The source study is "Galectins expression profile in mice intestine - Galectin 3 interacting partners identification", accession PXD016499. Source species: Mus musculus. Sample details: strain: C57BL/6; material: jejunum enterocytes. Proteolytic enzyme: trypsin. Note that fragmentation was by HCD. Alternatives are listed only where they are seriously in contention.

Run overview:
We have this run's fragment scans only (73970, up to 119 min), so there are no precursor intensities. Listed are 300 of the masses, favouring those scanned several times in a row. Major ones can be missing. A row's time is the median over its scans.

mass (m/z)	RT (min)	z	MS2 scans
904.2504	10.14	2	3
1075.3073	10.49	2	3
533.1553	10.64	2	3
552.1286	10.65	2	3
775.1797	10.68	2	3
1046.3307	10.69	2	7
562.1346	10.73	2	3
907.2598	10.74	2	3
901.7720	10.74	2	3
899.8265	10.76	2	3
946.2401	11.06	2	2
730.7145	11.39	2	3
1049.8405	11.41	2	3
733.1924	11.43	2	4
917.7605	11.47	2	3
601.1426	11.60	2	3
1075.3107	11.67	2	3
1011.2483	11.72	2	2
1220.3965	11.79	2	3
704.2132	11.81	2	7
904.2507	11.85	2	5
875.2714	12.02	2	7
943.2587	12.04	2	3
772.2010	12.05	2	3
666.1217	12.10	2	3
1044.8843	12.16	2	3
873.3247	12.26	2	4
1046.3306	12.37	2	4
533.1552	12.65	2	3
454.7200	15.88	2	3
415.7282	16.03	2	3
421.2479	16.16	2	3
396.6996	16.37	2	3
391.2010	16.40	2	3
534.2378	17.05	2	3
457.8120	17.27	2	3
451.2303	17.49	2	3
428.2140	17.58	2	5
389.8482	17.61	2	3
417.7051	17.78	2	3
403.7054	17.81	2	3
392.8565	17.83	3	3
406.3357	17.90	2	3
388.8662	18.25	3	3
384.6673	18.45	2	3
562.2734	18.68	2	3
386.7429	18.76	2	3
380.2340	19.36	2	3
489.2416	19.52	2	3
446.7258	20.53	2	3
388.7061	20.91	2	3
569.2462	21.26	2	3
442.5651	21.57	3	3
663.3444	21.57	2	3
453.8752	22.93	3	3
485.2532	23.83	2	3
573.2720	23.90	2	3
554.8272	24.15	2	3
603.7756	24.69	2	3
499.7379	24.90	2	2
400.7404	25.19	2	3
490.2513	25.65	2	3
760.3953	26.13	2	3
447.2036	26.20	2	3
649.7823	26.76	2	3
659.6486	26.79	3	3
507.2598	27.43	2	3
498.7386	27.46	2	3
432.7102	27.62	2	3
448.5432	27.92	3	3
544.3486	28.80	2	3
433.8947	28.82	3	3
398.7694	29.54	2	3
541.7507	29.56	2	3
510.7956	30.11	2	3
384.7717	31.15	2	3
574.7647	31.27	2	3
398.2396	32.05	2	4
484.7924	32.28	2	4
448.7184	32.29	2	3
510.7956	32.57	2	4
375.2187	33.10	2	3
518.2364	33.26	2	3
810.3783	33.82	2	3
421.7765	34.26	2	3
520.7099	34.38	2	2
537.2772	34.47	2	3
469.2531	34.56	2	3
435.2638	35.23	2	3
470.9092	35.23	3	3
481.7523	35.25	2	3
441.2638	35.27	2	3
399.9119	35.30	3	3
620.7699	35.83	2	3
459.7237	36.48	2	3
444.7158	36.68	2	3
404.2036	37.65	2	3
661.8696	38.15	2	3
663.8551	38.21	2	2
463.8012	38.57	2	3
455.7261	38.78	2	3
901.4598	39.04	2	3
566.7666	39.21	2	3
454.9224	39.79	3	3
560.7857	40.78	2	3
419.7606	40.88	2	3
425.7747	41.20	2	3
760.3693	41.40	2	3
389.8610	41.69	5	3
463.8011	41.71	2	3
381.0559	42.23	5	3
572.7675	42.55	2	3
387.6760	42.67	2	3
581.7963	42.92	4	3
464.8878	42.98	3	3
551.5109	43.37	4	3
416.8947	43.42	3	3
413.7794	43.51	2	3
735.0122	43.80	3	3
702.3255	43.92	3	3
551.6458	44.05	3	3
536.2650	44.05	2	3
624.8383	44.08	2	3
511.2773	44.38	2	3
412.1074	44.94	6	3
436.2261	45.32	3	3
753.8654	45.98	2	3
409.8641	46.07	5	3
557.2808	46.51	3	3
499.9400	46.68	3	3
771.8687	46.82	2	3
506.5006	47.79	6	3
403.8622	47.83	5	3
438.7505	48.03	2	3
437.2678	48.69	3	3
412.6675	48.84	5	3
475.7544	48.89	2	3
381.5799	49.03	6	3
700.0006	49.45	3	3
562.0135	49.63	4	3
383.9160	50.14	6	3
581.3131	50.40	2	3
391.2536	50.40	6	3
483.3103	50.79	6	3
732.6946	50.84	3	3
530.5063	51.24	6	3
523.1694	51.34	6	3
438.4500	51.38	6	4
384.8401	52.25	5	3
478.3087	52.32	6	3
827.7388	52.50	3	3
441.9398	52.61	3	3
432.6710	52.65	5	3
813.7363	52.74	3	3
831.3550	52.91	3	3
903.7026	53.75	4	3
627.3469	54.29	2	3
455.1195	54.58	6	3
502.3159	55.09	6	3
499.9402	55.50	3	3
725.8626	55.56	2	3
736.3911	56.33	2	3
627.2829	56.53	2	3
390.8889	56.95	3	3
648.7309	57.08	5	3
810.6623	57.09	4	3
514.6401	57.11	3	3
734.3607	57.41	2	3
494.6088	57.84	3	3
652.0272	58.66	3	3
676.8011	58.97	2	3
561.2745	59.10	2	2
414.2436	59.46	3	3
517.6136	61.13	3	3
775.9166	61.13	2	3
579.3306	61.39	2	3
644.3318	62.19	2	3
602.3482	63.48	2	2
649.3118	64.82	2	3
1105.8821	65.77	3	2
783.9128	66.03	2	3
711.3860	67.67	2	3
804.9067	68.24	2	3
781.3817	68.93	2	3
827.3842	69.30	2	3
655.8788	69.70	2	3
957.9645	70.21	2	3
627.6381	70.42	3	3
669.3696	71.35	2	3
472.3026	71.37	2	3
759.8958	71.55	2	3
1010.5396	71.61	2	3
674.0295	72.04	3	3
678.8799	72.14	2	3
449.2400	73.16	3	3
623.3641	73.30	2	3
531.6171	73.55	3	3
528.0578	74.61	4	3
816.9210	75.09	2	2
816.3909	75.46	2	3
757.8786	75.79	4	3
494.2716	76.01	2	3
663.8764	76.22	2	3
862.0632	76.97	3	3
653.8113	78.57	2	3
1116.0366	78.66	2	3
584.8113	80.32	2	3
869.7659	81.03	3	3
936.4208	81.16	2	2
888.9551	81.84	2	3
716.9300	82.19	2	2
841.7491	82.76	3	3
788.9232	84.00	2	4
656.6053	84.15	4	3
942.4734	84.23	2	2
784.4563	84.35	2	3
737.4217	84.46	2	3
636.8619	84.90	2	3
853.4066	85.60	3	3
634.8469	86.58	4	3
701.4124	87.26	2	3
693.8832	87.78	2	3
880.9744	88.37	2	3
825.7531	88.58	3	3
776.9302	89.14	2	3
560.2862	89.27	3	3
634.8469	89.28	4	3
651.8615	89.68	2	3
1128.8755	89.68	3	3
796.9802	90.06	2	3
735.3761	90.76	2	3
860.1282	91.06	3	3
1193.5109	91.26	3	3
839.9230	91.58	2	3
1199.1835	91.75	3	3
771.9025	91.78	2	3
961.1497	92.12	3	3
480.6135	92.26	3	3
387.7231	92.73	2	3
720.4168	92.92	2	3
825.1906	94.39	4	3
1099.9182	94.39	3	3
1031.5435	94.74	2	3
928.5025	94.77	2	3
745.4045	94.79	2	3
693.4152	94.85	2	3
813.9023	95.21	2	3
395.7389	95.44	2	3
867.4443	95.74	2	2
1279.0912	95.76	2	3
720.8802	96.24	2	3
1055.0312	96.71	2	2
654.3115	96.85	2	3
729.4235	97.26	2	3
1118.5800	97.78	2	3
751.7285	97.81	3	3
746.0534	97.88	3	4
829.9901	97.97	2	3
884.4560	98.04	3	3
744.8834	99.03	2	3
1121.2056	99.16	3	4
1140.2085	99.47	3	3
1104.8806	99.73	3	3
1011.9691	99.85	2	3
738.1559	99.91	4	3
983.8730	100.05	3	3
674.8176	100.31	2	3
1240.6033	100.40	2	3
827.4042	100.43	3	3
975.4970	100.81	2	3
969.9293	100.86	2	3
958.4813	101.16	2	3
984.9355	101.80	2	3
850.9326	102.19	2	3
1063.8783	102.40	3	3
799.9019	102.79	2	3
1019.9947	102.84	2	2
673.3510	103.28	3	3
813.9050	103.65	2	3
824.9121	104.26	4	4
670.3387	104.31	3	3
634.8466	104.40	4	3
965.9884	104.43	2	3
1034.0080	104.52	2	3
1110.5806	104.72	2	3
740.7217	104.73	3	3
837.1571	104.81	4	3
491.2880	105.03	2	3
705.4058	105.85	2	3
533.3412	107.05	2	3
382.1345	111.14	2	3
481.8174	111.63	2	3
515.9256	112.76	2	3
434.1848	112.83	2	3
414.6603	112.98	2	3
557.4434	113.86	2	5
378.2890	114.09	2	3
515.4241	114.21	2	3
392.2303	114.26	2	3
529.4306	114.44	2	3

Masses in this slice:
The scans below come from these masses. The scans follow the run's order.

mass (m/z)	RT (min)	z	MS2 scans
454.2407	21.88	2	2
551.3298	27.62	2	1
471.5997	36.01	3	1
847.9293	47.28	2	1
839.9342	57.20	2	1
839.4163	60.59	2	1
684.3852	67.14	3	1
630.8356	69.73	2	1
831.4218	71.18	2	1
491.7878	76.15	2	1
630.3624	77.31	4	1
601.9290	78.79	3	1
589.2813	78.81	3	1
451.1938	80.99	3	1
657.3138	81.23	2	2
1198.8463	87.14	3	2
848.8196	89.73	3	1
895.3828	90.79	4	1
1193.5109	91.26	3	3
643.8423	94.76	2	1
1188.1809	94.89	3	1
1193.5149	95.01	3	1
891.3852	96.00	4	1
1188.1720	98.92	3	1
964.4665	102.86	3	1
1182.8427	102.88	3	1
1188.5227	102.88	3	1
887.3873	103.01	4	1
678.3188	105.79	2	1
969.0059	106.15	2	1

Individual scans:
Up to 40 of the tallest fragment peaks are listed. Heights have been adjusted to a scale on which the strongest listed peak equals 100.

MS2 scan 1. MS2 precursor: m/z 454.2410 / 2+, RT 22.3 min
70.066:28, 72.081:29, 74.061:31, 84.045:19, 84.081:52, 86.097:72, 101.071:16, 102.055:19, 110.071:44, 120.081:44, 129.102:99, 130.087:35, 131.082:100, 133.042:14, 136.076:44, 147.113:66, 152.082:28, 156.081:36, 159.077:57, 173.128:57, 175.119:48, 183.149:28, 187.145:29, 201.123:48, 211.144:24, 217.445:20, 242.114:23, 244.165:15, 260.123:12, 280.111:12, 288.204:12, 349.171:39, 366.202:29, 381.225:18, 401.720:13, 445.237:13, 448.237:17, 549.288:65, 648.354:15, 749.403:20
ID: SATVTVSDK
Reliability: 0.99
Other candidates: none
Peak identities: imm. V (72.081), imm. T (74.061), imm. K-NH3 (84.081), y1-H2O+ (129.102), y1-NH3+ (130.087), a2+ (131.082), y1+ (147.113), b2+ (159.077), b3-H2O+ (242.114), b3+ (260.123), y3+ (349.171), y7-H2O++ (366.202), y8-H2O++ (401.720), precursor-H2O++ (445.237), y4+ (448.237), y5+ (549.288), y6+ (648.354), y7+ (749.403)

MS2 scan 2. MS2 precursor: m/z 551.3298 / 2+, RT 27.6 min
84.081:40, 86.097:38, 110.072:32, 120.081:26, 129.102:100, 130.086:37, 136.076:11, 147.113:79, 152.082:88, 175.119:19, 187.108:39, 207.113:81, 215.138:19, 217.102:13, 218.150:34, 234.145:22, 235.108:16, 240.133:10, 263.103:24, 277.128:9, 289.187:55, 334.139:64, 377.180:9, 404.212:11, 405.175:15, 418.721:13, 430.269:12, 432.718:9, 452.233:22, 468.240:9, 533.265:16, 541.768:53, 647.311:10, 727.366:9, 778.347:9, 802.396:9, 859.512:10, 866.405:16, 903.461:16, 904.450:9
ID: IEKQITLEK
Reliability: 0.60
Other candidates: IEKKEEVVK (prob. 0.25); anything else (prob. 0.15)
More than one peptide fits the precursor and some of the fragments.
Peak identities (top candidate): imm. K-NH3 (84.081), imm. L/I (86.097), y1-H2O+ (129.102), y1-NH3+ (130.086), y1+ (147.113), a2+ (215.138), y7++ (430.269), y7+ (859.512)

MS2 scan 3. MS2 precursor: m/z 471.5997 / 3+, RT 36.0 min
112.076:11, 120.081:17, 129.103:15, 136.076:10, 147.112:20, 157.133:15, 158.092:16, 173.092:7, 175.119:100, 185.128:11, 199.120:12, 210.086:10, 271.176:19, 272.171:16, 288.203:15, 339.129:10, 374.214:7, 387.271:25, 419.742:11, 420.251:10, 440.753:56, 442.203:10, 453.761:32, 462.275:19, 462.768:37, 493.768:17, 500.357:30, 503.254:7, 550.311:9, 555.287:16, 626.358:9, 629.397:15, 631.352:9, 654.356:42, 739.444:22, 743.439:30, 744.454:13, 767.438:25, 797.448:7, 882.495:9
ID: unassigned

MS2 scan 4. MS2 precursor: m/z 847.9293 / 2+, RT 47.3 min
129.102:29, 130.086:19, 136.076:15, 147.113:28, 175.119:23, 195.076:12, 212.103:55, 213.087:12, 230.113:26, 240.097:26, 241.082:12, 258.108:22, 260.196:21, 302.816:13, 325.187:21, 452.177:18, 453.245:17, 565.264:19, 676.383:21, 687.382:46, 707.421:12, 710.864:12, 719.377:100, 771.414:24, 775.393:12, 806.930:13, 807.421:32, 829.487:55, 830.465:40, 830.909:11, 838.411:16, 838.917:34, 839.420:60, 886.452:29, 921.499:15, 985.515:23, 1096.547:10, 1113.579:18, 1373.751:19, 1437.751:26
ID: QEPNLQVDHM[+15.9949]NLLK
Reliability: 0.99
Other candidates: none
Peak identities: y1-H2O+ (129.102), y1-NH3+ (130.086), y1+ (147.113), PN internal (212.103), a2+ (230.113), b2-H2O+ (240.097), b2-NH3+ (241.082), b2+ (258.108), y2+ (260.196), PNL internal (325.187), b4-NH3+ (452.177), PNLQ internal (453.245), b5-NH3+ (565.264), y12-CH4SO++ (687.382), y6-CH4SO+ (707.421), y12-NH3++ (710.864), y12++ (719.377), y6+ (771.414), y13-NH3++ (775.393), precursor-H2O++ (838.917), precursor-NH3++ (839.420), y7+ (886.452), y8+ (985.515), y9-NH3+ (1096.547), y9+ (1113.579), y12-CH4SO+ (1373.751), y12+ (1437.751)

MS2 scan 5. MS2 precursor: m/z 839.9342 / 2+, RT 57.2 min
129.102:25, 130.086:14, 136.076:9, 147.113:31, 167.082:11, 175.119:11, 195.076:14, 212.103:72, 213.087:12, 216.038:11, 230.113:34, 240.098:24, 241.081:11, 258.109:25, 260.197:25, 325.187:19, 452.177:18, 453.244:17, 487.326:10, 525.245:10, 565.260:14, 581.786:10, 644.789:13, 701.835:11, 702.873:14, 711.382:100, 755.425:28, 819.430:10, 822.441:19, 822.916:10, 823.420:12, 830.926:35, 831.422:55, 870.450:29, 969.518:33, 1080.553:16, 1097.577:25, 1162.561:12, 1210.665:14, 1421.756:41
Relative to scan 4, this peptide measures about 15.99 Da lighter. Recurring here: scan 4's b2+, y1+ and y2+. Moved by the same mass: that scan's y6+ to 755.425, y7+ to 870.450, y8+ to 969.518, y9+ to 1097.577, y12+ to 1421.756.
ID: QEPNLQVDHMNLLK
Reliability: 0.99
Other candidates: none
Peak identities: y1-H2O+ (129.102), y1-NH3+ (130.086), y1+ (147.113), PN internal (212.103), a2+ (230.113), b2-H2O+ (240.098), b2-NH3+ (241.081), b2+ (258.109), y2+ (260.197), PNL internal (325.187), b4-NH3+ (452.177), PNLQ internal (453.244), y4+ (487.326), b5-NH3+ (565.260), b11-H2O++ (644.789), y12-NH3++ (702.873), y12++ (711.382), y6+ (755.425), precursor-H2O++ (830.926), precursor-NH3++ (831.422), y7+ (870.450), y8+ (969.518), y9-NH3+ (1080.553), y9+ (1097.577), y10+ (1210.665), y12+ (1421.756)

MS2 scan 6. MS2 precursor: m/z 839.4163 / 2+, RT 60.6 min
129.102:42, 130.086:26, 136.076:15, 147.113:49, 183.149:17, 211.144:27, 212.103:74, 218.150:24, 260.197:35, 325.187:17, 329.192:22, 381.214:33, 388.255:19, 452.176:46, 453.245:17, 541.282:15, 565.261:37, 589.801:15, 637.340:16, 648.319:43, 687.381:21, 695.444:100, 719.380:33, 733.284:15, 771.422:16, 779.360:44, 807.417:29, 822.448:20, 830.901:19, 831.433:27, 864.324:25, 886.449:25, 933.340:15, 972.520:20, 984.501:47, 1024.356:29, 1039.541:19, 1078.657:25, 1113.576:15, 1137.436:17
Against scan 4, this peptide measures about 17.03 Da lighter. The peaks in common include scan 4's y1+, y2+, y6+, y7+, y9+ and y12++.
ID: [-17.0265]-QEPNLQVDHM[+15.9949]NLLK
Reliability: 0.99
Other candidates: none
Peak identities: y1-H2O+ (129.102), y1-NH3+ (130.086), y1+ (147.113), y2+ (260.197), PNL internal (325.187), b4+ (452.176), PNLQ internal (453.245), b5+ (565.261), y12-CH4SO++ (687.381), y12++ (719.380), y6+ (771.422), precursor-CH4SO++ (807.417), y7-CH4SO+ (822.448), precursor-NH3++ (830.901), y7+ (886.449), y9+ (1113.576)

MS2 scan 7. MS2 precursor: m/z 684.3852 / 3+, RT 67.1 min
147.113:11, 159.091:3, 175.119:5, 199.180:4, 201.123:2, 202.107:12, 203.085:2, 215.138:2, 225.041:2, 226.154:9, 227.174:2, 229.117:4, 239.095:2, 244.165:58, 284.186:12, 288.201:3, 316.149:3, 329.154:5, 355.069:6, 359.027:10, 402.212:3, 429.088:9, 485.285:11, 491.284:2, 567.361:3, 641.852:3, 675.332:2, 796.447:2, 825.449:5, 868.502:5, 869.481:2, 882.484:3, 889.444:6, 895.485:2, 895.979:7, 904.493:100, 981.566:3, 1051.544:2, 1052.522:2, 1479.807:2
ID: RGDVLAAWSGIRPLVTDPK
Reliability: 0.85
Other candidates: anything else (prob. 0.15)
Peak identities: y1+ (147.113), imm. W (159.091), VT internal (201.123), y2-H2O+ (226.154), y2+ (244.165), VTD internal (316.149), b3+ (329.154), b12++ (641.852), b17-H2O++ (895.485), b17-NH3++ (895.979), b17++ (904.493)

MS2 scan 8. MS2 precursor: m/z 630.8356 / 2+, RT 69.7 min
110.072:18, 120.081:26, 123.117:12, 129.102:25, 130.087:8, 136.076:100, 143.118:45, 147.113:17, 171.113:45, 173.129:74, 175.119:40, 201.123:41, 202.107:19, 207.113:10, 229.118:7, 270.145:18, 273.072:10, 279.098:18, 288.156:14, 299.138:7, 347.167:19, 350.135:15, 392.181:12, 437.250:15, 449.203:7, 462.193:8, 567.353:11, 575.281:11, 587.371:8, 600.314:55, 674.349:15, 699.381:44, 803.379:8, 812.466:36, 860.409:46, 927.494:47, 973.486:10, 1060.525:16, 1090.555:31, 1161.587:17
ID: VAYDLVYYVR
Reliability: 0.99
Other candidates: none
Peak identities: imm. Y (136.076), a2+ (143.118), b2+ (171.113), y1+ (175.119), DL-CO internal (201.123), DL internal (229.118), YD internal (279.098), AYD internal (350.135), YDL internal (392.181), y3+ (437.250), b4+ (449.203), y4+ (600.314), y5+ (699.381), y6+ (812.466), y7+ (927.494), y8+ (1090.555), y9+ (1161.587)

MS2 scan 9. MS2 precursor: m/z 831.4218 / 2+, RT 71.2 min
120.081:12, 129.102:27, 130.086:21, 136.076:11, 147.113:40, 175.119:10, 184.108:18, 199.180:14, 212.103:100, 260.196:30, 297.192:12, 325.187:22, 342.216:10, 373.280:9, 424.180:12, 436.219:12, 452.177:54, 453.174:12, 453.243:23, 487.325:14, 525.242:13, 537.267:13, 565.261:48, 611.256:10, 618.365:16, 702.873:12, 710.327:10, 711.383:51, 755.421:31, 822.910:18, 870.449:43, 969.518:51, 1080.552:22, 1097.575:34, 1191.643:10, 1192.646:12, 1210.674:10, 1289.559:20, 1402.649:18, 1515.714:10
Relative to scan 6, this peptide measures about 15.99 Da lighter. Shared peaks include that scan's b4+, b5+, y1+ and y2+. Moved by the same mass, divided by the ion's charge: scan 6's y6+ to 755.421, y7+ to 870.449, y9+ to 1097.575, y12++ to 711.383.
ID: [-17.0265]-QEPNLQVDHMNLLK
Reliability: 0.99
Other candidates: none
Peak identities: y1-H2O+ (129.102), y1-NH3+ (130.086), y1+ (147.113), PN-CO internal (184.108), PN internal (212.103), y2+ (260.196), PNL internal (325.187), y3+ (373.280), a4+ (424.180), b4+ (452.177), PNLQ internal (453.243), y4+ (487.325), a5+ (537.267), b5+ (565.261), y5+ (618.365), y12-NH3++ (702.873), y12++ (711.383), y6+ (755.421), precursor-NH3++ (822.910), y7+ (870.449), y8+ (969.518), y9-NH3+ (1080.552), y9+ (1097.575), y10-H2O+ (1192.646), y10+ (1210.674), b11+ (1289.559), b12+ (1402.649), b13+ (1515.714)

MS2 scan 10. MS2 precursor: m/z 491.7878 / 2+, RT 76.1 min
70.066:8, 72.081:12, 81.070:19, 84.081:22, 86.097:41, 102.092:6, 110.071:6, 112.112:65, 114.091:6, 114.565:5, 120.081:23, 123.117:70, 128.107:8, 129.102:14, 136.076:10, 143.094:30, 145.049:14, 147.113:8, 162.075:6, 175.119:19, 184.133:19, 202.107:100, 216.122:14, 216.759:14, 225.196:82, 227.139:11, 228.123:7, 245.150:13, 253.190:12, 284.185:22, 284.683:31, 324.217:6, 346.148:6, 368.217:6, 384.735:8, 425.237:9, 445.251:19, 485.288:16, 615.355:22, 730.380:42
ID: [+26.0157]-LLDGLAQAR
Reliability: 0.85
Other candidates: anything else (prob. 0.15)
Peak identities: imm. L/I (86.097), a1+ (112.112), y1+ (175.119), a2+ (225.196), b2+ (253.190), b3+ (368.217), b4+ (425.237), y4+ (445.251), y6+ (615.355), y7+ (730.380)

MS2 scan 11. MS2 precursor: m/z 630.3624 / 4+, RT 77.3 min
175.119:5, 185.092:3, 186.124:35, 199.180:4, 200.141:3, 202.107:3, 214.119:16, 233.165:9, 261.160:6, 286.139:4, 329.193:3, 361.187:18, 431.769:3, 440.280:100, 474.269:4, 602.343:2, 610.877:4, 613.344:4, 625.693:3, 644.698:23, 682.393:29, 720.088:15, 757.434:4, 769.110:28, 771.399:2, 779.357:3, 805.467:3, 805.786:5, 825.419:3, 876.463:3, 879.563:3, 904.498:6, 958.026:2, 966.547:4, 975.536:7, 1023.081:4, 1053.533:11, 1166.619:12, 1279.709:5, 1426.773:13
ID: NVFIIGATNRPDIIDPAILRPGR
Reliability: 0.90
Other candidates: none
Peak identities: y1+ (175.119), a2+ (186.124), b2+ (214.119), FI-CO internal (233.165), FI internal (261.160), y3+ (329.193), b3+ (361.187), y8-NH3++ (431.769), y8++ (440.280), b4+ (474.269), y11++ (610.877), y17+++ (625.693), y18+++ (644.698), y19+++ (682.393), y20+++ (720.088), y21+++ (769.110), y8+ (879.563), b17++ (904.498), y18-NH3++ (958.026), y18++ (966.547), y19++ (1023.081)

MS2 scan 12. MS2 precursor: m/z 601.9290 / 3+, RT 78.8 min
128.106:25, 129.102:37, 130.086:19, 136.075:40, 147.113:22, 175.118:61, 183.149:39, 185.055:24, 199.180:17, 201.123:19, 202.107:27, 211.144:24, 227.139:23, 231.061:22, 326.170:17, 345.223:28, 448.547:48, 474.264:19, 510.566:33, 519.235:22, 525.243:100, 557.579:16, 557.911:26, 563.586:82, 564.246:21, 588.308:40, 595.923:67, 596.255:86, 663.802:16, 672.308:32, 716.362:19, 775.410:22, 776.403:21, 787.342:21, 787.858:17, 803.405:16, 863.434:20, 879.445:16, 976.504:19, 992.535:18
ID: DDTESLEIFQNEVAR plus a calcium ion in place of two protons (+37.947 Da), site not determined
Reliability: 0.90
Other candidates: none
Peak identities: y1+ (175.118), b2+ (231.061), y3+ (345.223), y4+ (474.264), y13+++ (525.243), y14+++ (563.586), y5+ (588.308), precursor-H2O+++ (595.923), precursor-NH3+++ (596.255), y11-NH3++ (663.802), y11++ (672.308), y6+ (716.362), y7+ (863.434)

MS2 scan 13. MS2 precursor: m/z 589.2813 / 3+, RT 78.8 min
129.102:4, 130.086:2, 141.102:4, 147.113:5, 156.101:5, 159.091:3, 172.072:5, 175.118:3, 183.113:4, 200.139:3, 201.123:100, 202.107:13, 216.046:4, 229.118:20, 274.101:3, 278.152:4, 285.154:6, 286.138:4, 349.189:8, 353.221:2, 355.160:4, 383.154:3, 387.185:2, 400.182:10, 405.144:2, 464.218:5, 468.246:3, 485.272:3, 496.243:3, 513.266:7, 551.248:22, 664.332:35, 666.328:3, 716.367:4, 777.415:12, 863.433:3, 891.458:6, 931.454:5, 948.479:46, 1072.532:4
Relative to scan 12, this peptide measures about 37.94 Da lighter. Shared peaks include that scan's y1+, y6+ and y7+.
ID: DDTESLEIFQNEVAR
Reliability: 0.60
Other candidates: PEVSGSDILDNNGTYGK (prob. 0.05); anything else (prob. 0.35)
More than one peptide fits the precursor and some of the fragments.
Peak identities (top candidate): y1+ (175.118), y6+ (716.367), y7+ (863.433)
Likely also present: DIGNIISDAMK [z=2] - y1+ (147.113), b2+ (229.118), y2+ (278.152), b3+ (286.138), y3+ (349.189), b4+ (400.182), y4+ (464.218), b5+ (513.266), y5+ (551.248), y6+ (664.332), y7+ (777.415), y8+ (891.458), y9+ (948.479)

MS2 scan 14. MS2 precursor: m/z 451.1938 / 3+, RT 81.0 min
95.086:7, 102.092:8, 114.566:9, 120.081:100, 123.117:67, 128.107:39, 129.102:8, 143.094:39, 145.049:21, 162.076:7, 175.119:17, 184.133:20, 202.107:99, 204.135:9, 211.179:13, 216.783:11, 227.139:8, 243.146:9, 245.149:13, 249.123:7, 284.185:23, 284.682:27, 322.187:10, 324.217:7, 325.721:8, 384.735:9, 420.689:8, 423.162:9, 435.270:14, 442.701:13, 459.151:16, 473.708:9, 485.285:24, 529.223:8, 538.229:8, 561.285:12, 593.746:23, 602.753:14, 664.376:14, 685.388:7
ID: FEELNMDLFR with a calcium ion in place of two protons (+37.947 Da) (unlocalised)
Reliability: 0.90
Other candidates: none
Peak identities: imm. F (120.081), y1+ (175.119), a2+ (249.123), y2+ (322.187), y3+ (435.270), y7++ (473.708), y8-H2O++ (529.223), y8++ (538.229), y9-H2O++ (593.746), y9++ (602.753)

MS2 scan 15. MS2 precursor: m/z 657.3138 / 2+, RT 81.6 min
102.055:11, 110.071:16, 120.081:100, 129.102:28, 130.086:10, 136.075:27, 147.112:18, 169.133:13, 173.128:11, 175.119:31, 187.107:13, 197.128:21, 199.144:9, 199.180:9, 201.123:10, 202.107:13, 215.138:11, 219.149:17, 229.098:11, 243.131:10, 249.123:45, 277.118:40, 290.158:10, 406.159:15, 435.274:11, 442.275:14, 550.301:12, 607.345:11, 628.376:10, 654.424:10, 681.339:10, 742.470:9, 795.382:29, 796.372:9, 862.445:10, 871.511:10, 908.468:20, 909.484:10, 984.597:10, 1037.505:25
ID: FEELNMDLFR
Reliability: 0.99
Other candidates: none
Peak identities: imm. E (102.055), imm. F (120.081), y1+ (175.119), a2+ (249.123), b2+ (277.118), b3+ (406.159), y3+ (435.274), y4+ (550.301), y5+ (681.339), y6+ (795.382), y7+ (908.468), y8+ (1037.505)

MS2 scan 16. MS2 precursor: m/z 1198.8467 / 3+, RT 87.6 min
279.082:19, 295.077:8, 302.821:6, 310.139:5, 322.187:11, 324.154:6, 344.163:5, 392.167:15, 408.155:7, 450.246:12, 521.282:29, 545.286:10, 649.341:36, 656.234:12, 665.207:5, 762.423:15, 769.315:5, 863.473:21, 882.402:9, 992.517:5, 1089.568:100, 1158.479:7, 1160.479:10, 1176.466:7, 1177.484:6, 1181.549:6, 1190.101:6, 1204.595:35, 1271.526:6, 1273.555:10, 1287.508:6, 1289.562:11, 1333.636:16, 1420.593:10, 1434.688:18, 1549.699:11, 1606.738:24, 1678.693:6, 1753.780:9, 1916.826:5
ID: M[+31.9898]MLPPEC[+57.0215]GDLLMEEYM[+15.9949]GDTEDPETLQAQFR
Reliability: 0.45
Other candidates: MM[+31.9898]LPPEC[+57.0215]GDLLMEEYM[+15.9949]GDTEDPETLQAQFR (prob. 0.40)
Same sequence; the site is what is uncertain.
Peak identities (top candidate): b2+ (295.077), y2+ (322.187), PPE internal (324.154), b3+ (408.155), y3+ (450.246), y4+ (521.282), y9++ (545.286), y5+ (649.341), PPEC[+57.0215]GD internal (656.234), y6+ (762.423), y7+ (863.473), y8+ (992.517), y9+ (1089.568), b10+ (1176.466), y10+ (1204.595), b11+ (1289.562), y11+ (1333.636), b12+ (1420.593), y12+ (1434.688), y13+ (1549.699), y14+ (1606.738), b14+ (1678.693), y15+ (1753.780), y16+ (1916.826)

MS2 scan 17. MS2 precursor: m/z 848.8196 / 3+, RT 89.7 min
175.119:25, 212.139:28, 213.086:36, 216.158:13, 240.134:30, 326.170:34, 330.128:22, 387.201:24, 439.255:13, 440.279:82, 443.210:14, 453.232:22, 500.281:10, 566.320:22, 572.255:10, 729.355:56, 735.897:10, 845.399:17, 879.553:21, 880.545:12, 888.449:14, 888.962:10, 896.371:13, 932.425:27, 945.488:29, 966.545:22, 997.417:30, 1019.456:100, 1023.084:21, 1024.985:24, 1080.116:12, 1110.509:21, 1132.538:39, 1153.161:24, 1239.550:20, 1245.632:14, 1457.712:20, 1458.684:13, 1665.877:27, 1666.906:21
ID: [+26.0157]-NVFIIGATNRPDIIDPAILRPGR
Reliability: 0.40
Other candidates: anything else (prob. 0.60)
Peak identities: y1+ (175.119), a2+ (212.139), b2+ (240.134), PDI internal (326.170), b3+ (387.201), PDII internal (439.255), y8++ (440.279), b4+ (500.281), y8+ (879.553), y18++ (966.545), y19++ (1023.084), y21++ (1153.161), b15+ (1665.877)

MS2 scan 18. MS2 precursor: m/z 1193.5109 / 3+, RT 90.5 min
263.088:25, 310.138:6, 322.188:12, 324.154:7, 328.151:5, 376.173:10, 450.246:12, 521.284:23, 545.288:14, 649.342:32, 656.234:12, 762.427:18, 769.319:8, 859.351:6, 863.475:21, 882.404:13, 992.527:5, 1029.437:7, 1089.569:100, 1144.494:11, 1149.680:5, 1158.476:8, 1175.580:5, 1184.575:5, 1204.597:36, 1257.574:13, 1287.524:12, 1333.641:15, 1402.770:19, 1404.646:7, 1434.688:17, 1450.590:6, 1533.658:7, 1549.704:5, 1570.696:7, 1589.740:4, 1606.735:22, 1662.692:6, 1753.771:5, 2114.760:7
ID: MMLPPEC[+57.0215]GDLLM[+15.9949]EEYM[+15.9949]GDTEDPETLQAQFR
Reliability: 0.99
Other candidates: none
Peak identities: b2+ (263.088), PET-H2O internal (310.138), y2+ (322.188), PPE internal (324.154), PET internal (328.151), b3+ (376.173), y3+ (450.246), y4+ (521.284), y9++ (545.288), y5+ (649.342), PPEC[+57.0215]GD internal (656.234), y6+ (762.427), b7+ (859.351), y7+ (863.475), y9+ (1089.569), b10+ (1144.494), y10+ (1204.597), b11+ (1257.574), y11+ (1333.641), y12+ (1434.688), b13+ (1533.658), y13+ (1549.704), y14+ (1606.735), b14+ (1662.692), y15+ (1753.771)

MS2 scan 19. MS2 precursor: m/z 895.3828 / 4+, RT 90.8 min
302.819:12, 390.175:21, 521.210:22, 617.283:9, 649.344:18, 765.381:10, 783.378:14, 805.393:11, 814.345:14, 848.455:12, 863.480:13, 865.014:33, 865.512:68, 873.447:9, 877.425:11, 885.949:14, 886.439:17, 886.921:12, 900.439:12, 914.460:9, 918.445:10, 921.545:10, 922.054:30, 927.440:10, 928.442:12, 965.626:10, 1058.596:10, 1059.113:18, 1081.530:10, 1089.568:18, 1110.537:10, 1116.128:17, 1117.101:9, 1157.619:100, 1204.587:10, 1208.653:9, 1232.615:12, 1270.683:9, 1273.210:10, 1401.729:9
ID: MMLPPEC[+57.0215]GDLLM[+15.9949]EEYM[+15.9949]GDTEDPETLQAQFR
Reliability: 0.15
Other candidates: MM[+15.9949]LPPEC[+57.0215]GDLLM[+15.9949]EEYMGDTEDPETLQAQFR (prob. 0.10); MM[+15.9949]LPPEC[+57.0215]GDLLMEEYM[+15.9949]GDTEDPETLQAQFR (prob. 0.10); M[+15.9949]MLPPEC[+57.0215]GDLLM[+15.9949]EEYMGDTEDPETLQAQFR (prob. 0.10); anything else (prob. 0.55)
Same sequence; the site is what is uncertain.
Peak identities (top candidate): y5+ (649.344), y7+ (863.480), y9+ (1089.568), y10+ (1204.587)

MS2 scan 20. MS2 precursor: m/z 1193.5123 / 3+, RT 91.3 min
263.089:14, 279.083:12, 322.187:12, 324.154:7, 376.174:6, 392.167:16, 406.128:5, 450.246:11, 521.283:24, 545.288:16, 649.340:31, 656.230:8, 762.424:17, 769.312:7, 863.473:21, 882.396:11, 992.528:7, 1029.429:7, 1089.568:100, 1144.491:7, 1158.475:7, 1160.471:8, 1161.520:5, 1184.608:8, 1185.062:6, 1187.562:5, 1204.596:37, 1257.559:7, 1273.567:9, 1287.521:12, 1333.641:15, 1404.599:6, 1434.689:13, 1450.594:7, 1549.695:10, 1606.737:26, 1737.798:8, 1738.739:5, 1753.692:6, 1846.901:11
ID: MM[+15.9949]LPPEC[+57.0215]GDLLMEEYM[+15.9949]GDTEDPETLQAQFR
Reliability: 0.35
Other candidates: M[+15.9949]MLPPEC[+57.0215]GDLLMEEYM[+15.9949]GDTEDPETLQAQFR (prob. 0.25); MM[+15.9949]LPPEC[+57.0215]GDLLM[+15.9949]EEYMGDTEDPETLQAQFR (prob. 0.15); M[+15.9949]MLPPEC[+57.0215]GDLLM[+15.9949]EEYMGDTEDPETLQAQFR (prob. 0.10)
Same sequence; the site is what is uncertain.
Peak identities (top candidate): b2+ (279.083), y2+ (322.187), PPE internal (324.154), b3+ (392.167), y3+ (450.246), y4+ (521.283), y9++ (545.288), y5+ (649.340), PPEC[+57.0215]GD internal (656.230), y6+ (762.424), y7+ (863.473), y9+ (1089.568), b10+ (1160.471), y10-NH3+ (1187.562), y10+ (1204.596), y21-H2O++ (1257.559), b11+ (1273.567), y11+ (1333.641), b12+ (1404.599), y12+ (1434.689), y13+ (1549.695), y14+ (1606.737)

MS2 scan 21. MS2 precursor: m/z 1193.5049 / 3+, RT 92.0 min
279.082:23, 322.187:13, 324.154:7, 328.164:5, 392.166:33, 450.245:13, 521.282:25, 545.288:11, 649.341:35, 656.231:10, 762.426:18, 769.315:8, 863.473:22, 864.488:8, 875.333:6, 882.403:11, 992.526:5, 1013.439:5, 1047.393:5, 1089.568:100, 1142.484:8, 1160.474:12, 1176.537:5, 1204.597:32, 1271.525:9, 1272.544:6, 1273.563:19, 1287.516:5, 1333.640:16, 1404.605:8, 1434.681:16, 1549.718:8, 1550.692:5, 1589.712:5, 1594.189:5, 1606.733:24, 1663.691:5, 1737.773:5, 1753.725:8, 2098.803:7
ID: M[+15.9949]MLPPEC[+57.0215]GDLLM[+15.9949]EEYMGDTEDPETLQAQFR
Reliability: 0.35
Other candidates: MM[+15.9949]LPPEC[+57.0215]GDLLM[+15.9949]EEYMGDTEDPETLQAQFR (prob. 0.30); M[+15.9949]MLPPEC[+57.0215]GDLLMEEYM[+15.9949]GDTEDPETLQAQFR (prob. 0.15); MM[+15.9949]LPPEC[+57.0215]GDLLMEEYM[+15.9949]GDTEDPETLQAQFR (prob. 0.15)
Same sequence; the site is what is uncertain.
Peak identities (top candidate): b2+ (279.082), y2+ (322.187), PPE internal (324.154), b3+ (392.166), y3+ (450.245), y4+ (521.282), y9++ (545.288), y5+ (649.341), PPEC[+57.0215]GD internal (656.231), y6+ (762.426), y7+ (863.473), b9+ (1047.393), y9+ (1089.568), b10+ (1160.474), y10+ (1204.597), b11+ (1273.563), y11+ (1333.640), y12+ (1434.681), y13+ (1549.718), y14-NH3+ (1589.712), y27++ (1594.189), y14+ (1606.733), y15+ (1737.773)

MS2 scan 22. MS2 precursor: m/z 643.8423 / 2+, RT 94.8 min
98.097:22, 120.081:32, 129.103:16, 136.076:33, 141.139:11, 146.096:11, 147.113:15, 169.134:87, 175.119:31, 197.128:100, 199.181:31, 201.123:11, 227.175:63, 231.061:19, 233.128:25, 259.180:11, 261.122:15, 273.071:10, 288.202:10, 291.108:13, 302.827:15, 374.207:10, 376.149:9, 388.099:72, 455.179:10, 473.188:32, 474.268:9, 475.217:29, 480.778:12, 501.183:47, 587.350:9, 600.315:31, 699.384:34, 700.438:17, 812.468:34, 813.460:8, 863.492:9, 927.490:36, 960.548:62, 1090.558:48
Compared with scan 8, the neutral mass is about 26.01 Da heavier. Shared peaks include scan 8's y1+, y4+, y5+, y6+, y7+ and y8+. Shifted by that mass: that scan's b2+ to 197.128, b4+ to 475.217.
ID: [+26.0157]-VAYDLVYYVR
Reliability: 0.80
Other candidates: anything else (prob. 0.20)
Peak identities: a1+ (98.097), imm. Y (136.076), a2+ (169.134), y1+ (175.119), b2+ (197.128), b4+ (475.217), y4+ (600.315), y5+ (699.384), y6+ (812.468), y7+ (927.490), y8+ (1090.558)

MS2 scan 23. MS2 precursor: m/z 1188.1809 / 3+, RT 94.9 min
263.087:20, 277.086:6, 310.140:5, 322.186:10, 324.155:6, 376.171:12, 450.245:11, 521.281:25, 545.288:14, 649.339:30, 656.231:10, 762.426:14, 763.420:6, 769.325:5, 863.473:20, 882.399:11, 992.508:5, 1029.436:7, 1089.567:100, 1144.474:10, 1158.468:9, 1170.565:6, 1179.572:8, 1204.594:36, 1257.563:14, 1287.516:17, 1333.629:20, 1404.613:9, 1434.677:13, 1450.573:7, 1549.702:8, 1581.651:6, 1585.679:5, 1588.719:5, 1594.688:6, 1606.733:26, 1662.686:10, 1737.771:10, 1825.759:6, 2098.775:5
Compared with scan 18, the neutral mass is about 15.99 Da lighter. Recurring here: that scan's y7+, y9+, y9++, y10+, y11+, y12+, y13+ and y14+. Moved by the same mass: that scan's y15+ to 1737.771.
ID: MMLPPEC[+57.0215]GDLLM[+15.9949]EEYMGDTEDPETLQAQFR
Reliability: 0.98
Other candidates: none
Peak identities: b2+ (263.087), M[+15.9949]E internal (277.086), y2+ (322.186), PPE internal (324.155), b3+ (376.171), y3+ (450.245), y4+ (521.281), y9++ (545.288), y5+ (649.339), PPEC[+57.0215]GD internal (656.231), y6+ (762.426), y7+ (863.473), y8+ (992.508), y9+ (1089.567), b10+ (1144.474), y10+ (1204.594), b11+ (1257.563), y11+ (1333.629), b12+ (1404.613), y12+ (1434.677), y13+ (1549.702), y27-NH3++ (1585.679), y14-H2O+ (1588.719), y14+ (1606.733), b14+ (1662.686), y15+ (1737.771), b15+ (1825.759)

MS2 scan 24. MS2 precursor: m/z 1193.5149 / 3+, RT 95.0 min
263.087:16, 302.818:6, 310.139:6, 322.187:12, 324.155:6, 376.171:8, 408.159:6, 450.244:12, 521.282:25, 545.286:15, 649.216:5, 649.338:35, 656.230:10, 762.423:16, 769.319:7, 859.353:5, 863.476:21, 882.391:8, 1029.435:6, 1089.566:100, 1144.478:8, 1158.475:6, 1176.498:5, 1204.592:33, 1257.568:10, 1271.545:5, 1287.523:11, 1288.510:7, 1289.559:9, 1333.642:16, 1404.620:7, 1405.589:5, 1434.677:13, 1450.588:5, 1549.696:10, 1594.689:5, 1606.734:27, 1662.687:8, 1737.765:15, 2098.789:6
The same precursor as scan 18, but 4 min later. Recurring here: that scan's y7+, y9+, y9++, y10+, y11+, y12+, y13+ and y14+.
ID: MMLPPEC[+57.0215]GDLLM[+15.9949]EEYM[+15.9949]GDTEDPETLQAQFR
Reliability: 0.98
Other candidates: none
Peak identities: b2+ (263.087), y2+ (322.187), PPE internal (324.155), b3+ (376.171), y3+ (450.244), y4+ (521.282), y9++ (545.286), y5+ (649.338), PPEC[+57.0215]GD internal (656.230), y6+ (762.423), b7+ (859.353), y7+ (863.476), y9+ (1089.566), b10+ (1144.478), y10+ (1204.592), b11+ (1257.568), y11+ (1333.642), y12+ (1434.677), y13+ (1549.696), y14+ (1606.734), b14+ (1662.687)

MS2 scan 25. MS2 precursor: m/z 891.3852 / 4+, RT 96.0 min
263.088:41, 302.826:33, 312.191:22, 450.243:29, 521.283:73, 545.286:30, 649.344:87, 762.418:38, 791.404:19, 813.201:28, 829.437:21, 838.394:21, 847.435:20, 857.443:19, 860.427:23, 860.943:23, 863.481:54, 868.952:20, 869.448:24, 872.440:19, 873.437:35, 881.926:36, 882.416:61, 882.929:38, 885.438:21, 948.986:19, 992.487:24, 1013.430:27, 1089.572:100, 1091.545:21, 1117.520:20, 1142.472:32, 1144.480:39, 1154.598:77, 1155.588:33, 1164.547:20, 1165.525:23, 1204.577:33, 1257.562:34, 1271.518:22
Same neutral mass as scan 23, in a different charge state. A modification may sit on another residue here, which would move the fragments between the two sites. The peaks in common include scan 23's y3+, y4+, y5+, y6+, y7+, y9+, y9++ and y10+.
ID: MMLPPEC[+57.0215]GDLLMEEYM[+15.9949]GDTEDPETLQAQFR
Reliability: 0.50
Other candidates: MMLPPEC[+57.0215]GDLLM[+15.9949]EEYMGDTEDPETLQAQFR (prob. 0.35)
Same sequence; the site is what is uncertain.
Peak identities (top candidate): b2+ (263.088), y3+ (450.243), y4+ (521.283), y9++ (545.286), y5+ (649.344), y6+ (762.418), y7+ (863.481), y9+ (1089.572), b10+ (1144.480), y10+ (1204.577), b11+ (1257.562)

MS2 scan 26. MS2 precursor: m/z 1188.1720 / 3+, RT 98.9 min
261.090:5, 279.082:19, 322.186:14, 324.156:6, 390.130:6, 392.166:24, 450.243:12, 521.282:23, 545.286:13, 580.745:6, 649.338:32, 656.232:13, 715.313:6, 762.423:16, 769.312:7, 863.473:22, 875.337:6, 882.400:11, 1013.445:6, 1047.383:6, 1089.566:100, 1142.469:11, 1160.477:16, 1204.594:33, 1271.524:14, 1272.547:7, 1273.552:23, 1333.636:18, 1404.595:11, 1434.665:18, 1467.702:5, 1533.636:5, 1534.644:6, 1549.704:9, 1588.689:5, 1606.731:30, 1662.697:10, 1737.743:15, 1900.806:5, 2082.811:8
Same precursor as scan 23, but 4 min later. A modification may sit on another residue here, which would move the fragments between the two sites. The peaks in common include scan 23's y9+, y9++, y10+, y11+, y12+, y13+, y14+ and y15+.
ID: M[+15.9949]MLPPEC[+57.0215]GDLLMEEYMGDTEDPETLQAQFR
Reliability: 0.70
Other candidates: MM[+15.9949]LPPEC[+57.0215]GDLLMEEYMGDTEDPETLQAQFR (prob. 0.20)
Same sequence; the site is what is uncertain.
Peak identities (top candidate): ME internal (261.090), b2+ (279.082), y2+ (322.186), PPE internal (324.156), MEE internal (390.130), b3+ (392.166), y3+ (450.243), y4+ (521.282), y9++ (545.286), y5+ (649.338), PPEC[+57.0215]GD internal (656.232), b6+ (715.313), y6+ (762.423), y7+ (863.473), b7+ (875.337), b9+ (1047.383), y9+ (1089.566), b10-H2O+ (1142.469), b10+ (1160.477), y10+ (1204.594), b11+ (1273.552), y11+ (1333.636), b12+ (1404.595), y12+ (1434.665), b13+ (1533.636), b13+ isotope (1534.644), y13+ (1549.704), y14+ (1606.731), b14+ (1662.697), y15+ (1737.743), y16+ (1900.806)

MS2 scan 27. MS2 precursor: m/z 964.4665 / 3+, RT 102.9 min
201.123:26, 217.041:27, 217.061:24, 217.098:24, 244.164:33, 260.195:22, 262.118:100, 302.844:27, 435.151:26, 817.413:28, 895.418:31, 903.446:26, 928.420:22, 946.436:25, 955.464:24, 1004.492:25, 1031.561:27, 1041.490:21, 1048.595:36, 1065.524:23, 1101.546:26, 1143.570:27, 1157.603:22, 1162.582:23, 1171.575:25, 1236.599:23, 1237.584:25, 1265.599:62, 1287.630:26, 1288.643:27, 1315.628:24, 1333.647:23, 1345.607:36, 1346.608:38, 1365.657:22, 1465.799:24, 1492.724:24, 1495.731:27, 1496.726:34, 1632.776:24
ID: FNVGMNGYYIVHYADDGWASLSGLLK with an M+1 precursor
Reliability: 0.55
Other candidates: anything else (prob. 0.45)
Peak identities: y2+ (260.195), b2+ (262.118), y18++ (1004.492), y10+ (1031.561), y21-H2O++ (1162.582), y21++ (1171.575), y23++ (1265.599), y13-NH3+ (1315.628), y14+ (1495.731), y14+ isotope (1496.726), y15+ (1632.776)

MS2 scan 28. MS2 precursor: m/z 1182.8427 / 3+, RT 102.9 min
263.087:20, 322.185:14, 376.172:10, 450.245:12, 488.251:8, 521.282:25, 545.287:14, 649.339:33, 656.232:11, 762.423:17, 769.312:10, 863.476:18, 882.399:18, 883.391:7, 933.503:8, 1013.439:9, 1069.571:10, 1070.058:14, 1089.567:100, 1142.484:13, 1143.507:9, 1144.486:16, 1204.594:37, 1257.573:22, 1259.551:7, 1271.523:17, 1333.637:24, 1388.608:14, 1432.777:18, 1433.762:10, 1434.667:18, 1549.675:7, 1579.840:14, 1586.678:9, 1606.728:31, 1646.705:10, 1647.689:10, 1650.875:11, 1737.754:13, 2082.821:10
Relative to scan 23, the neutral mass is about 16.01 Da lighter. Recurring here: scan 23's y7+, y9+, y9++, y10+, y11+, y12+, y14+ and y15+. Moved by the same mass: that scan's b12+ to 1388.608, b14+ to 1646.705.
ID: MMLPPEC[+57.0215]GDLLMEEYMGDTEDPETLQAQFR
Reliability: 0.99
Other candidates: none
Peak identities: b2+ (263.087), y2+ (322.185), b3+ (376.172), y3+ (450.245), y8-NH3++ (488.251), y4+ (521.282), y9++ (545.287), y5+ (649.339), PPEC[+57.0215]GD internal (656.232), y6+ (762.423), y7+ (863.476), y9+ (1089.567), b10+ (1144.486), y10+ (1204.594), b11+ (1257.573), y11+ (1333.637), b12+ (1388.608), y12+ (1434.667), y14+ (1606.728), b14+ (1646.705), y15+ (1737.754)

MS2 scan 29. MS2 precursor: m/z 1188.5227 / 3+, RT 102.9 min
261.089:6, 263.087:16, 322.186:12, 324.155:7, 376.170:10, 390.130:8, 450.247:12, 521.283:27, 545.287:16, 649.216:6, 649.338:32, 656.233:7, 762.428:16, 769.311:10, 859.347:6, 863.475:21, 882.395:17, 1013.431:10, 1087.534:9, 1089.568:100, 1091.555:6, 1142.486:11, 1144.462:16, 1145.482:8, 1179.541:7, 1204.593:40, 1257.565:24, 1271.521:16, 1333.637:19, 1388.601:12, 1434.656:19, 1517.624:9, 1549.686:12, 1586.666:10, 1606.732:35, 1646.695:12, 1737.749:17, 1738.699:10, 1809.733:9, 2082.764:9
ID: MMLPPEC[+57.0215]GDLLMEEYM[+15.9949]GDTEDPETLQAQFR with an M+1 precursor
Reliability: 0.80
Other candidates: MMLPPEC[+57.0215]GDLLM[+15.9949]EEYMGDTEDPETLQAQFR with an M+1 precursor (prob. 0.05)
Same sequence; the site is what is uncertain.
Peak identities (top candidate): ME internal (261.089), b2+ (263.087), y2+ (322.186), PPE internal (324.155), b3+ (376.170), MEE internal (390.130), y3+ (450.247), y4+ (521.283), y9++ (545.287), y5+ (649.338), PPEC[+57.0215]GD internal (656.233), y6+ (762.428), b7+ (859.347), y7+ (863.475), y9+ (1089.568), b10+ (1144.462), y10+ (1204.593), b11+ (1257.565), y11+ (1333.637), b12+ (1388.601), b13+ (1517.624), y13+ (1549.686), y14+ (1606.732), b14+ (1646.695), b15+ (1809.733)

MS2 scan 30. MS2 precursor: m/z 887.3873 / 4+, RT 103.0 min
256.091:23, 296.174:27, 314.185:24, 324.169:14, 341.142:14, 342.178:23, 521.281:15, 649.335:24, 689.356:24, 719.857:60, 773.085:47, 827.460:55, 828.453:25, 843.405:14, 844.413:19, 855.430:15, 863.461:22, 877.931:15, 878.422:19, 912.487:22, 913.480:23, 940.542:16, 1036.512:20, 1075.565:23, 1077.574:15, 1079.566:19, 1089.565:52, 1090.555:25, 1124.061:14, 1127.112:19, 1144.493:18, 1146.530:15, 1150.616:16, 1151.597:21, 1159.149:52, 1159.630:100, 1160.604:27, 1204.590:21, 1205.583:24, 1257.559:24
Same neutral mass as scan 28, at another charge and at about the same time. The peaks in common include that scan's b10+, b11+, y4+, y5+, y7+, y9+ and y10+.
ID: MMLPPEC[+57.0215]GDLLMEEYMGDTEDPETLQAQFR
Reliability: 0.60
Other candidates: anything else (prob. 0.40)
Peak identities: y4+ (521.281), y5+ (649.335), y7+ (863.461), y9+ (1089.565), b10+ (1144.493), y10+ (1204.590), y10+ isotope (1205.583), b11+ (1257.559)

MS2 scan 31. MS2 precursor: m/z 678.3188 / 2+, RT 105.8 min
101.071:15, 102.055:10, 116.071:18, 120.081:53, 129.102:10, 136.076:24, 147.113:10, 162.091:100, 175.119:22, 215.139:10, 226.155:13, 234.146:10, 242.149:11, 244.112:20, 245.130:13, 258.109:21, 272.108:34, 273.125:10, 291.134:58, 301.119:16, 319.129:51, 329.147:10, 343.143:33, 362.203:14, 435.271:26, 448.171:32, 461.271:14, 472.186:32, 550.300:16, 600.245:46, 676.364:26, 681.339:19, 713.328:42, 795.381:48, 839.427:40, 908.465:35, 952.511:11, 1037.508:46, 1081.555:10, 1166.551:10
Compared with scan 15, this peptide measures about 42.01 Da heavier. Shared peaks include scan 15's y1+, y3+, y4+, y5+, y6+, y7+ and y8+. Shifted by that mass: that scan's b2+ to 319.129, b3+ to 448.171.
ID: [+42.0106]-FEELNMDLFR
Reliability: 0.80
Other candidates: anything else (prob. 0.20)
Peak identities: imm. E (102.055), imm. F (120.081), a1+ (162.091), y1+ (175.119), a2+ (291.134), b2-H2O+ (301.119), b2+ (319.129), y3+ (435.271), b3+ (448.171), y4+ (550.300), y5+ (681.339), y6+ (795.381), y7+ (908.465), y8+ (1037.508), y9+ (1166.551)

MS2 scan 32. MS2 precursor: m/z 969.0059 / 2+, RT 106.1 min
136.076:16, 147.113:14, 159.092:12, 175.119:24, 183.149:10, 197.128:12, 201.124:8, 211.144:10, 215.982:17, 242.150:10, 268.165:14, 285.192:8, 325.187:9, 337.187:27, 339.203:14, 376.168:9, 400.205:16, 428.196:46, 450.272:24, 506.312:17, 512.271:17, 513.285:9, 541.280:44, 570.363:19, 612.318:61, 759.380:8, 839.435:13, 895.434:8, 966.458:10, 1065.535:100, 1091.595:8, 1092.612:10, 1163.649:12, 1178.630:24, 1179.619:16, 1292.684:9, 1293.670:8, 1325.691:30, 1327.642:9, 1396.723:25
ID: [+26.0157]-LGAC[+57.0215]LAFLPEAFDFIAR
Reliability: 0.90
Other candidates: none
Peak identities: y1+ (175.119), LP-CO internal (183.149), b2+ (197.128), LP internal (211.144), b3+ (268.165), b4+ (428.196), y4+ (506.312), a5+ (513.285), b5+ (541.280), b6+ (612.318), b7+ (759.380), y7+ (839.435), y9+ (1065.535), y10+ (1178.630), y11+ (1325.691), y12+ (1396.723)

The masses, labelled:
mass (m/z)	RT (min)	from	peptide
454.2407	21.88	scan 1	SATVTVSDK
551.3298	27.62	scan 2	IEKQITLEK (uncertain)
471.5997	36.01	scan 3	not assigned
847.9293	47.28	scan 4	QEPNLQVDHM[+15.9949]NLLK
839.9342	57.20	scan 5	QEPNLQVDHMNLLK
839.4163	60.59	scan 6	[-17.0265]-QEPNLQVDHM[+15.9949]NLLK
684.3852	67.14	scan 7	RGDVLAAWSGIRPLVTDPK
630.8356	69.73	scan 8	VAYDLVYYVR
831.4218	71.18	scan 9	[-17.0265]-QEPNLQVDHMNLLK
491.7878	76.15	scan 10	[+26.0157]-LLDGLAQAR
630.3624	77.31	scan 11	NVFIIGATNRPDIIDPAILRPGR
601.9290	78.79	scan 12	DDTESLEIFQNEVAR and a calcium ion in place of two protons (+37.947 Da), position not fixed by the fragments
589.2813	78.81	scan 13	DDTESLEIFQNEVAR (uncertain)
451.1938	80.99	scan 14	FEELNMDLFR, carrying a calcium ion in place of two protons (+37.947 Da) at an undetermined site
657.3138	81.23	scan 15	FEELNMDLFR
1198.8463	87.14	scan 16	M[+31.9898]MLPPEC[+57.0215]GDLLMEEYM[+15.9949]GDTEDPETLQAQFR (site uncertain)
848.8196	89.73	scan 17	[+26.0157]-NVFIIGATNRPDIIDPAILRPGR (only a guess)
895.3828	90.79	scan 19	MMLPPEC[+57.0215]GDLLM[+15.9949]EEYM[+15.9949]GDTEDPETLQAQFR (only a guess)
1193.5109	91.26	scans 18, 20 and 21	MMLPPEC[+57.0215]GDLLM[+15.9949]EEYM[+15.9949]GDTEDPETLQAQFR
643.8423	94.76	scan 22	[+26.0157]-VAYDLVYYVR (uncertain)
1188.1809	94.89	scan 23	MMLPPEC[+57.0215]GDLLM[+15.9949]EEYMGDTEDPETLQAQFR
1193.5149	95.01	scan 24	MMLPPEC[+57.0215]GDLLM[+15.9949]EEYM[+15.9949]GDTEDPETLQAQFR
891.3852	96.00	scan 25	MMLPPEC[+57.0215]GDLLMEEYM[+15.9949]GDTEDPETLQAQFR (site uncertain)
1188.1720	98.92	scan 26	M[+15.9949]MLPPEC[+57.0215]GDLLMEEYMGDTEDPETLQAQFR (site uncertain)
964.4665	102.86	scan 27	FNVGMNGYYIVHYADDGWASLSGLLK with an M+1 precursor (uncertain)
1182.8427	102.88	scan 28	MMLPPEC[+57.0215]GDLLMEEYMGDTEDPETLQAQFR
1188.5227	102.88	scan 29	MMLPPEC[+57.0215]GDLLMEEYM[+15.9949]GDTEDPETLQAQFR with an M+1 precursor (site uncertain)
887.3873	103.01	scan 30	MMLPPEC[+57.0215]GDLLMEEYMGDTEDPETLQAQFR (uncertain)
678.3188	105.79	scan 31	[+42.0106]-FEELNMDLFR (uncertain)
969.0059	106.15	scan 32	[+26.0157]-LGAC[+57.0215]LAFLPEAFDFIAR